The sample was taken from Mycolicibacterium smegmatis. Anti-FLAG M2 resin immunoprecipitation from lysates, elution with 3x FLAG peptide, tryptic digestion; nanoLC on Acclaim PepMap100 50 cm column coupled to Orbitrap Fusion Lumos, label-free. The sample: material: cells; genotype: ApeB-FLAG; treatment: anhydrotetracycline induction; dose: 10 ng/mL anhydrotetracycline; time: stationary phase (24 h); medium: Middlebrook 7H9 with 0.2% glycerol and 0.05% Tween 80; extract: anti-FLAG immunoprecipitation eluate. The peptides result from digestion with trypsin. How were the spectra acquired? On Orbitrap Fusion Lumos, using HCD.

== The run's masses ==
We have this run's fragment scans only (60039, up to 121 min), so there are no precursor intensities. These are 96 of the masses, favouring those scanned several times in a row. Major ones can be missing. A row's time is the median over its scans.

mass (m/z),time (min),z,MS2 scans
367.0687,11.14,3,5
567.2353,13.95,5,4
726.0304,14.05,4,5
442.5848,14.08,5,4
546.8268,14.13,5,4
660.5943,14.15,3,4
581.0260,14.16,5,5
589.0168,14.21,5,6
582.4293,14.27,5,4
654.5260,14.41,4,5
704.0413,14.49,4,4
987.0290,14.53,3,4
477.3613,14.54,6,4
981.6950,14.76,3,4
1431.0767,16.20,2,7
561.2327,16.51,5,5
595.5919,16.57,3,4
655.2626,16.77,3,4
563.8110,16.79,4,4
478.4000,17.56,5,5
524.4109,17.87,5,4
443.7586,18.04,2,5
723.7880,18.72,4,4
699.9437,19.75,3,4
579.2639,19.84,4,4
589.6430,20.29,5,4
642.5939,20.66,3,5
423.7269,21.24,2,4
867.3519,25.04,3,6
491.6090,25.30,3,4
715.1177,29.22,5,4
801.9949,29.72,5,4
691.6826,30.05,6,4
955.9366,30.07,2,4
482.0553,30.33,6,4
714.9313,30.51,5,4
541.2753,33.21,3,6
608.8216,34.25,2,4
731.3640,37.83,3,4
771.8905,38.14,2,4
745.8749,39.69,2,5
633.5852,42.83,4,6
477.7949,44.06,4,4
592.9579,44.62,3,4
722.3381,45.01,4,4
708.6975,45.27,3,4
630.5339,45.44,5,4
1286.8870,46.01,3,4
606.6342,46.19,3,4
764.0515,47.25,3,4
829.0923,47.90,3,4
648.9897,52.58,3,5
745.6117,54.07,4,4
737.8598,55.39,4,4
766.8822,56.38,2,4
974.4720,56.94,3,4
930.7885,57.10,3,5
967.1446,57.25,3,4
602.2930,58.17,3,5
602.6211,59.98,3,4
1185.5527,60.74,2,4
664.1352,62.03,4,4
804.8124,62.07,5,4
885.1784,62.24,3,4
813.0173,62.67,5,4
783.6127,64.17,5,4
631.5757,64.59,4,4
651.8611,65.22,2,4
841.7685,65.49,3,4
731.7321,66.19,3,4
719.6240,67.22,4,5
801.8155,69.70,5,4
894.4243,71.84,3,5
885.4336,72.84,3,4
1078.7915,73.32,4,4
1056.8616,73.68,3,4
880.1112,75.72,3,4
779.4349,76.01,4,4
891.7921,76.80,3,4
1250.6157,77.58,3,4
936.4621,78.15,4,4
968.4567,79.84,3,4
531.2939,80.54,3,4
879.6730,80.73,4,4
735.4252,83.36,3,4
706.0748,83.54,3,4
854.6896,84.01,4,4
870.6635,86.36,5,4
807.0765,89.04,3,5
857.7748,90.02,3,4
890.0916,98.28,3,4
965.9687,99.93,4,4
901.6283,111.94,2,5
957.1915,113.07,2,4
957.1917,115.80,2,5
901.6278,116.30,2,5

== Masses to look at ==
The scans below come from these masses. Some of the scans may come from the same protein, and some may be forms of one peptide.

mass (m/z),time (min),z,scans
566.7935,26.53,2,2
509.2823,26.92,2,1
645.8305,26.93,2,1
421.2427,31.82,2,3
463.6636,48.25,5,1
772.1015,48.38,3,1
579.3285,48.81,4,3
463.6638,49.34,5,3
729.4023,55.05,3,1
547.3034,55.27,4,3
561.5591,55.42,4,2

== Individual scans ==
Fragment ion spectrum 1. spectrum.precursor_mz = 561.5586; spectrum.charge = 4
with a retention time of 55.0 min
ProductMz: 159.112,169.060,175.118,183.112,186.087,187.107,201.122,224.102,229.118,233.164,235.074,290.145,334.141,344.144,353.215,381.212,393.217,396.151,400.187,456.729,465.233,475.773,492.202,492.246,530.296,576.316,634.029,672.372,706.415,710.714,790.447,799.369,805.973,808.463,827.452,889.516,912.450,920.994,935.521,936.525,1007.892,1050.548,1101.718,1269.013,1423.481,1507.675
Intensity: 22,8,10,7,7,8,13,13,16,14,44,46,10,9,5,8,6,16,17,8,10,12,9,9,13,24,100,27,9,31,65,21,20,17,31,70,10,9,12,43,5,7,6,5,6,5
Interpretation: IDDPILRVPQLAIH[Carbamidomethyl]LSDDR
Confidence: 75%
From: Probable M18 family aminopeptidase 2 (apeB, I7FLC6), if the peptide is right
Matched peaks:
* 175.12 = y(1)
* 290.15 = y(2)
* 492.20 = y(4)
* 799.37 = y(6)
* 400.19 = y(6) 2+
* 912.45 = y(7)
* 456.73 = y(7) 2+
* 492.25 = y(8) 2+
* 634.03 = y(16) 3+
* 475.77 = y(16) 4+
* 672.37 = y(17) 3+
* 710.71 = y(18) 3+
* 229.12 = b(2)
* 344.14 = b(3)
* 201.12 = a(2)

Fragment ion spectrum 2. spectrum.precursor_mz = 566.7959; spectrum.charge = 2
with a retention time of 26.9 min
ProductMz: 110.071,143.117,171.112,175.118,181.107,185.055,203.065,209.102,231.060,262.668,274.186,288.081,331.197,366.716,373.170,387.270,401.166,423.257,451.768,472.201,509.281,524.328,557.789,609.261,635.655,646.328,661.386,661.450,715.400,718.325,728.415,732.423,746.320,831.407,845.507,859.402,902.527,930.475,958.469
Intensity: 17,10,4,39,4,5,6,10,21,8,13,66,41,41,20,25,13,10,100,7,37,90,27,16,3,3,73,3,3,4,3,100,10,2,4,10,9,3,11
Interpretation: DDGIAHHLVR
Confidence: 99%
From: Probable M18 family aminopeptidase 2 (apeB, I7FLC6)
Matched peaks:
* 175.12 = y(1)
* 274.19 = y(2)
* 387.27 = y(3)
* 524.33 = y(4)
* 661.39 = y(5)
* 331.20 = y(5) 2+
* 732.42 = y(6)
* 366.72 = y(6) 2+
* 845.51 = y(7)
* 423.26 = y(7) 2+
* 902.53 = y(8)
* 451.77 = y(8) 2+
* 509.28 = y(9) 2+
* 231.06 = b(2)
* 288.08 = b(3)
* 401.17 = b(4)
* 472.20 = b(5)
* 609.26 = b(6)
* 746.32 = b(7)
* 859.40 = b(8)
* 958.47 = b(9)
* 715.40 = y(6)-NH3
* 203.07 = a(2)
* 373.17 = a(4)
* 718.33 = a(7)
* 831.41 = a(8)
* 930.48 = a(9)
* 557.79 = precursor-H2O 2+
* 143.12 = GI-CO internal
* 171.11 = GI internal
* 181.11 = AH-CO internal
* 209.10 = AH internal
* 110.07 = immonium H

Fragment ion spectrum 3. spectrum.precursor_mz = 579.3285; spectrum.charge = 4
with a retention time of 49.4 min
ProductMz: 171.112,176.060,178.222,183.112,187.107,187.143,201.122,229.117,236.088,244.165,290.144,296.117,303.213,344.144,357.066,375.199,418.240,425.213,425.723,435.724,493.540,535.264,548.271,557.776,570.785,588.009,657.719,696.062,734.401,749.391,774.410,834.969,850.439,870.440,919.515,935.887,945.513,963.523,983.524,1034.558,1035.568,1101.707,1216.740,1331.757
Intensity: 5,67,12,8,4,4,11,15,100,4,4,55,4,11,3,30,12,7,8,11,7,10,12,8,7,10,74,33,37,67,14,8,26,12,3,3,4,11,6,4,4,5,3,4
Interpretation: IDDPILRVPQLAIHLSDDRK
Confidence: 90%
From: Probable M18 family aminopeptidase 2 (apeB, I7FLC6)
Matched peaks:
* 303.21 = y(2)
* 418.24 = y(3)
* 870.44 = y(7)
* 435.72 = y(7) 2+
* 983.52 = y(8)
* 657.72 = y(17) 3+
* 493.54 = y(17) 4+
* 696.06 = y(18) 3+
* 734.40 = y(19) 3+
* 229.12 = b(2)
* 344.14 = b(3)
* 1331.76 = b(12)
* 201.12 = a(2)
Probably co-isolated: VAQAGYLAITPNLYSR [z=3] - b(2) 171.11, y(3) 425.21, y(6) 749.39, b(8) 774.41, y(7) 850.44, y(8) 963.52, y(9) 1034.56

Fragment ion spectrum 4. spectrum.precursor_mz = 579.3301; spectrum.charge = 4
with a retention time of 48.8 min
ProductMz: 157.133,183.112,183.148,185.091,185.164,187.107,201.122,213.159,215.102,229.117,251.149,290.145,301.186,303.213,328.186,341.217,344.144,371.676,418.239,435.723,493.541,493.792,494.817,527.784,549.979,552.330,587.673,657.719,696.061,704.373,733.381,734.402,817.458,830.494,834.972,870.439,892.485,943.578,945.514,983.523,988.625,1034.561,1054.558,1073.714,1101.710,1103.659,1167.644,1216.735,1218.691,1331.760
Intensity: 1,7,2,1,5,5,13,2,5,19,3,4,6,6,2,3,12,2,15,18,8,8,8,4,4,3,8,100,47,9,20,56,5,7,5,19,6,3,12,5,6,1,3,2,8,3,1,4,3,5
Same precursor as scan 3. Recurring here: scan 3's y(3), y(7), y(7) 2+, y(8), y(17) 3+, y(17) 4+, y(18) 3+ and y(19) 3+.
Interpretation: IDDPILRVPQLAIHLSDDRK
Confidence: 99%
From: Probable M18 family aminopeptidase 2 (apeB, I7FLC6)
Matched peaks:
* 303.21 = y(2)
* 418.24 = y(3)
* 733.38 = y(6)
* 870.44 = y(7)
* 435.72 = y(7) 2+
* 983.52 = y(8)
* 1054.56 = y(9)
* 527.78 = y(9) 2+
* 1167.64 = y(10)
* 549.98 = y(14) 3+
* 587.67 = y(15) 3+
* 657.72 = y(17) 3+
* 493.54 = y(17) 4+
* 696.06 = y(18) 3+
* 734.40 = y(19) 3+
* 229.12 = b(2)
* 344.14 = b(3)
* 1331.76 = b(12)
* 201.12 = a(2)
* 251.15 = IH internal
* 493.79 = y(17) 4+ iso1

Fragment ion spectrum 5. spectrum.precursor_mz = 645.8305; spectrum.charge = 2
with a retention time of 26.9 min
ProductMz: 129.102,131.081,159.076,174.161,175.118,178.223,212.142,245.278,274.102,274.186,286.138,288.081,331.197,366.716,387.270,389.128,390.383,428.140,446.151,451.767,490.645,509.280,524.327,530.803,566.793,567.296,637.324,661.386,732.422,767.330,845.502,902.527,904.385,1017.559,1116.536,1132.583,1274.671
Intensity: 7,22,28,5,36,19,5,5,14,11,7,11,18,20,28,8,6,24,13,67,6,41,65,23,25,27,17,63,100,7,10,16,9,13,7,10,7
Compared with scan 2, this peptide measures about 158.07 Da heavier. Shared peaks include that scan's y(4), y(5), y(6), y(6) 2+, y(7), y(8), y(8) 2+ and y(9) 2+. Moved by the same mass: scan 2's b(2) to 389.13 (b(4) here), b(3) to 446.15 (b(5) here), b(6) to 767.33 (b(8) here), b(7) to 904.39 (b(9) here), b(9) to 1116.54 (b(11) here).
Interpretation: SADDGIAHHLVR
Confidence: 99%
From: Probable M18 family aminopeptidase 2 (apeB, I7FLC6)
Matched peaks:
* 175.12 = y(1)
* 274.19 = y(2)
* 387.27 = y(3)
* 524.33 = y(4)
* 661.39 = y(5)
* 732.42 = y(6)
* 366.72 = y(6) 2+
* 845.50 = y(7)
* 902.53 = y(8)
* 451.77 = y(8) 2+
* 1017.56 = y(9)
* 509.28 = y(9) 2+
* 1132.58 = y(10)
* 566.79 = y(10) 2+
* 159.08 = b(2)
* 274.10 = b(3)
* 389.13 = b(4)
* 446.15 = b(5)
* 767.33 = b(8)
* 904.39 = b(9)
* 1116.54 = b(11)
* 428.14 = b(5)-H2O
* 131.08 = a(2)
* 286.14 = DGI internal
* 288.08 = DDG internal
* 567.30 = y(10) 2+ iso1

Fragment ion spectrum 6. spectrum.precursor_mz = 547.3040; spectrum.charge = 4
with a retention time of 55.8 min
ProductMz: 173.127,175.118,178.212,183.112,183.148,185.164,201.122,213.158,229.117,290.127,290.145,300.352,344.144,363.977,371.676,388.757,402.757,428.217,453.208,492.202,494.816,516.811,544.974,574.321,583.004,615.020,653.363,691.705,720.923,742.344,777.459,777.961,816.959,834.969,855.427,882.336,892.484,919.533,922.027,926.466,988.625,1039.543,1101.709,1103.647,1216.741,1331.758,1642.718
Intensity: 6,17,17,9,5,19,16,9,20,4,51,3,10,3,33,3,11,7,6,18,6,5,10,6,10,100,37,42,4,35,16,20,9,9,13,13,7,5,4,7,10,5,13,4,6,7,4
Compared with scan 3, the neutral mass is about 128.10 Da lighter. The peaks in common include that scan's b(2), b(3) and b(12). Moved by the same mass, divided by the ion's charge: that scan's y(2) to 175.12 (y(1) here), y(3) to 290.15 (y(2) here), y(7) to 742.34 (y(6) here), y(7) 2+ to 371.68 (y(6) 2+ here), y(8) to 855.43 (y(7) here).
Interpretation: IDDPILRVPQLAIHLSDDR
Confidence: 99%
From: Probable M18 family aminopeptidase 2 (apeB, I7FLC6)
Matched peaks:
* 175.12 = y(1)
* 290.15 = y(2)
* 492.20 = y(4)
* 742.34 = y(6)
* 371.68 = y(6) 2+
* 855.43 = y(7)
* 428.22 = y(7) 2+
* 926.47 = y(8)
* 1039.54 = y(9)
* 816.96 = y(14) 2+
* 544.97 = y(14) 3+
* 922.03 = y(16) 2+
* 615.02 = y(16) 3+
* 653.36 = y(17) 3+
* 691.71 = y(18) 3+
* 229.12 = b(2)
* 344.14 = b(3)
* 574.32 = b(10) 2+
* 1331.76 = b(12)
* 201.12 = a(2)
* 453.21 = HLSD internal

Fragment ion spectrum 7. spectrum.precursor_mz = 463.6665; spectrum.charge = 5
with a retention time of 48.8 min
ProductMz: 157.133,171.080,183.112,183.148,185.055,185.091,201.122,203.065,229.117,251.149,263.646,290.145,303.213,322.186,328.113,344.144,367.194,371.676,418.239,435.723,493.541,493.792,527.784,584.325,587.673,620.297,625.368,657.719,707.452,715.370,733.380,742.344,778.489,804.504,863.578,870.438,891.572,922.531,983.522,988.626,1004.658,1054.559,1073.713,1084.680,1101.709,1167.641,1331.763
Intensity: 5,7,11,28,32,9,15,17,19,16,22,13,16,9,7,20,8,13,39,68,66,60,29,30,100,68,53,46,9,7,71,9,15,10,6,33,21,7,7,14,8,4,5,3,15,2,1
Same neutral mass as scan 4, at another charge and at about the same time. The peaks in common include scan 4's y(7), y(7) 2+, y(8), y(9), y(9) 2+, y(10), y(15) 3+ and y(17) 3+.
Interpretation: IDDPILRVPQLAIHLSDDRK
Confidence: 90%
From: Probable M18 family aminopeptidase 2 (apeB, I7FLC6)
Matched peaks:
* 303.21 = y(2)
* 418.24 = y(3)
* 620.30 = y(5)
* 733.38 = y(6)
* 367.19 = y(6) 2+
* 870.44 = y(7)
* 435.72 = y(7) 2+
* 983.52 = y(8)
* 1054.56 = y(9)
* 527.78 = y(9) 2+
* 1167.64 = y(10)
* 584.33 = y(10) 2+
* 587.67 = y(15) 3+
* 625.37 = y(16) 3+
* 657.72 = y(17) 3+
* 229.12 = b(2)
* 344.14 = b(3)
* 922.53 = b(8)
* 1331.76 = b(12)
* 715.37 = y(6)-H2O
* 201.12 = a(2)
* 185.06 = SD-H2O internal
* 203.07 = SD internal
* 251.15 = IH internal
* 322.19 = AIH internal
* 328.11 = DDP internal

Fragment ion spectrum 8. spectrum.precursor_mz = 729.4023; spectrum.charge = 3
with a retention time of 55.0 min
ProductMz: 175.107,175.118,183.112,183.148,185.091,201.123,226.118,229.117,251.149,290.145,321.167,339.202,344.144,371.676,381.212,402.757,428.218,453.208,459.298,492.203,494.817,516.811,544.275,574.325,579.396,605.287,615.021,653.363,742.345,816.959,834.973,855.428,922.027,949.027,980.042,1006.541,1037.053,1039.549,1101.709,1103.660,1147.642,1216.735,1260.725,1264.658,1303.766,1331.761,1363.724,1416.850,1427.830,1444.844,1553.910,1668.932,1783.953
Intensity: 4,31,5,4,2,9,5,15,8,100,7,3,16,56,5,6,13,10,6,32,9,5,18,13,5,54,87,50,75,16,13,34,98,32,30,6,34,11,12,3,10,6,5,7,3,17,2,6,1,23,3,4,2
The same neutral mass as scan 6, in a different charge state. Shared peaks include scan 6's y(6) 2+, y(7), y(7) 2+, y(9), y(14) 2+, y(16) 2+, y(16) 3+ and y(17) 3+.
Interpretation: IDDPILRVPQLAIHLSDDR
Confidence: 99%
From: Probable M18 family aminopeptidase 2 (apeB, I7FLC6)
Matched peaks:
* 175.12 = y(1)
* 290.15 = y(2)
* 492.20 = y(4)
* 605.29 = y(5)
* 742.35 = y(6)
* 371.68 = y(6) 2+
* 855.43 = y(7)
* 428.22 = y(7) 2+
* 1039.55 = y(9)
* 1264.66 = y(11)
* 1363.72 = y(12)
* 816.96 = y(14) 2+
* 922.03 = y(16) 2+
* 615.02 = y(16) 3+
* 653.36 = y(17) 3+
* 1037.05 = y(18) 2+
* 229.12 = b(2)
* 344.14 = b(3)
* 1147.64 = b(10)
* 574.33 = b(10) 2+
* 1260.73 = b(11)
* 1331.76 = b(12)
* 1444.84 = b(13)
* 949.03 = b(17) 2+
* 1006.54 = b(18) 2+
* 1427.83 = b(13)-NH3
* 201.12 = a(2)
* 1303.77 = a(12)
* 1416.85 = a(13)
* 226.12 = PQ internal
* 251.15 = IH internal
* 339.20 = PQL internal
* 453.21 = HLSD internal
* 579.40 = PILRV internal

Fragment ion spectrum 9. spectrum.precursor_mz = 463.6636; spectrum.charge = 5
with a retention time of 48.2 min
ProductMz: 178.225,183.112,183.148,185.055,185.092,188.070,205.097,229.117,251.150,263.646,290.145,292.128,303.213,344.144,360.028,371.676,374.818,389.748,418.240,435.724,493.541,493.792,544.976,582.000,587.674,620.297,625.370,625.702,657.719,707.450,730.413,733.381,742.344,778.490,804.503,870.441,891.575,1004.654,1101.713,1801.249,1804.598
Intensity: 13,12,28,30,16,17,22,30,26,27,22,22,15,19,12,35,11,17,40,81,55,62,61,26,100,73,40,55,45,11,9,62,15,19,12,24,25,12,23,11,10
The same neutral mass as scan 3, in a different charge state. Shared peaks include that scan's b(2), b(3), y(2), y(3), y(7), y(7) 2+ and y(17) 3+.
Interpretation: IDDPILRVPQLAIHLSDDRK
Confidence: 90%
From: Probable M18 family aminopeptidase 2 (apeB, I7FLC6)
Matched peaks:
* 303.21 = y(2)
* 418.24 = y(3)
* 620.30 = y(5)
* 733.38 = y(6)
* 870.44 = y(7)
* 435.72 = y(7) 2+
* 587.67 = y(15) 3+
* 625.37 = y(16) 3+
* 657.72 = y(17) 3+
* 229.12 = b(2)
* 344.14 = b(3)
* 251.15 = IH internal
* 625.70 = y(16) 3+ iso1

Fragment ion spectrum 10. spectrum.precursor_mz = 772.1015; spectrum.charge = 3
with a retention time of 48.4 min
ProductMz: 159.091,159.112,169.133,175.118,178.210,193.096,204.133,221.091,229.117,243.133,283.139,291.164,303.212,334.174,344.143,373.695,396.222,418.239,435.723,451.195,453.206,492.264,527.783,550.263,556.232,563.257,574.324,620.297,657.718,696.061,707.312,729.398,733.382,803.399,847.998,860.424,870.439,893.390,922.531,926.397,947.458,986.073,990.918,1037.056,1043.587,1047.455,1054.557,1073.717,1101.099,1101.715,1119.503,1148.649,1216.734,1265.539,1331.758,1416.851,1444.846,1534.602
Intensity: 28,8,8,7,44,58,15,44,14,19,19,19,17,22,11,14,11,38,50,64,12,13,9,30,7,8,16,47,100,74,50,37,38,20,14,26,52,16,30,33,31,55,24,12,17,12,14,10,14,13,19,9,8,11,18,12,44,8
Same neutral mass as scan 9, in a different charge state and at about the same time. Shared peaks include scan 9's b(3), y(2), y(3), y(5), y(6), y(7), y(7) 2+ and y(17) 3+.
Interpretation: IDDPILRVPQLAIHLSDDRK
Confidence: 99%
From: Probable M18 family aminopeptidase 2 (apeB, I7FLC6)
Matched peaks:
* 303.21 = y(2)
* 418.24 = y(3)
* 620.30 = y(5)
* 733.38 = y(6)
* 870.44 = y(7)
* 435.72 = y(7) 2+
* 492.26 = y(8) 2+
* 1054.56 = y(9)
* 527.78 = y(9) 2+
* 986.07 = y(17) 2+
* 657.72 = y(17) 3+
* 1043.59 = y(18) 2+
* 696.06 = y(18) 3+
* 1101.10 = y(19) 2+
* 229.12 = b(2)
* 344.14 = b(3)
* 922.53 = b(8)
* 574.32 = b(10) 2+
* 1331.76 = b(12)
* 1444.85 = b(13)
* 848.00 = b(15) 2+
* 1416.85 = a(13)
* 453.21 = HLSD internal

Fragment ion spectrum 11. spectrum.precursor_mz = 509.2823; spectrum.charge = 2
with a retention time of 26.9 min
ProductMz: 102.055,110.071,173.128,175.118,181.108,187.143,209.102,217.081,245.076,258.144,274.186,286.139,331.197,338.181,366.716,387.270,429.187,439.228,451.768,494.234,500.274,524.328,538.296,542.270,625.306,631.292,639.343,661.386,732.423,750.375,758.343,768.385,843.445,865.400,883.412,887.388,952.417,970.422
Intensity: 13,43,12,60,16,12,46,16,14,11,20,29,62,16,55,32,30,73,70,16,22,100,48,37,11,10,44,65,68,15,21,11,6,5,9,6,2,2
Relative to scan 2, this peptide measures about 115.03 Da lighter. The peaks in common include scan 2's y(2), y(3), y(4), y(5), y(5) 2+, y(6), y(6) 2+ and y(8) 2+. Shifted by that mass: that scan's b(4) to 286.14 (b(3) here), b(6) to 494.23 (b(5) here), b(7) to 631.29 (b(6) here), b(9) to 843.45 (b(8) here).
Interpretation: DGIAHHLVR
Confidence: 99%
From: Probable M18 family aminopeptidase 2 (apeB, I7FLC6)
Matched peaks:
* 175.12 = y(1)
* 274.19 = y(2)
* 387.27 = y(3)
* 524.33 = y(4)
* 661.39 = y(5)
* 331.20 = y(5) 2+
* 732.42 = y(6)
* 366.72 = y(6) 2+
* 451.77 = y(8) 2+
* 286.14 = b(3)
* 494.23 = b(5)
* 631.29 = b(6)
* 843.45 = b(8)
* 258.14 = a(3)
* 500.27 = precursor-H2O 2+
* 181.11 = AH-CO internal
* 209.10 = AH internal
* 110.07 = immonium H

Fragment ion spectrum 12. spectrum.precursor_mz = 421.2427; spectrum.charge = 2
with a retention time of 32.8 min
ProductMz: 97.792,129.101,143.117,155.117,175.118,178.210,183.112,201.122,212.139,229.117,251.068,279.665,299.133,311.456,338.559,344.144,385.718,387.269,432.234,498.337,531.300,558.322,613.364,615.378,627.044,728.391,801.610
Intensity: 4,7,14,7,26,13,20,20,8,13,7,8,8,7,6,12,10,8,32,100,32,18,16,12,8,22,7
Relative to scan 8, this peptide measures about 1344.71 Da lighter. Shared peaks include scan 8's b(2), b(3) and y(1).
Interpretation: IDDPILR
Confidence: 95%
From: Probable M18 family aminopeptidase 2 (apeB, I7FLC6)
Matched peaks:
* 175.12 = y(1)
* 498.34 = y(4)
* 613.36 = y(5)
* 728.39 = y(6)
* 229.12 = b(2)
* 344.14 = b(3)
* 201.12 = a(2)

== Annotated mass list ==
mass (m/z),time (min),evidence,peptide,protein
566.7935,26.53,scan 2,DDGIAHHLVR,apeB
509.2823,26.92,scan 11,DGIAHHLVR,apeB
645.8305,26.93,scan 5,SADDGIAHHLVR,apeB
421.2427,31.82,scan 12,IDDPILR,apeB
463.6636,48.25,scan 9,IDDPILRVPQLAIHLSDDRK,apeB
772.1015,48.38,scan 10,IDDPILRVPQLAIHLSDDRK,apeB
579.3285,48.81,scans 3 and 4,IDDPILRVPQLAIHLSDDRK,apeB
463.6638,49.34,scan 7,IDDPILRVPQLAIHLSDDRK,apeB
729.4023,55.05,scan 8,IDDPILRVPQLAIHLSDDR,apeB
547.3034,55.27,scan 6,IDDPILRVPQLAIHLSDDR,apeB
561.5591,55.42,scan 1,IDDPILRVPQLAIH[Carbamidomethyl]LSDDR (uncertain),"apeB, if the peptide is right"

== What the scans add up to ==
- Scans 2, 3, 4, 5, 6, 7, 8, 9, 10, 11 and 12: 6 peptides of Probable M18 family aminopeptidase 2 (apeB, I7FLC6). These scans cover residues 128-159 of its 421 residues. Scan 1 may belong here too.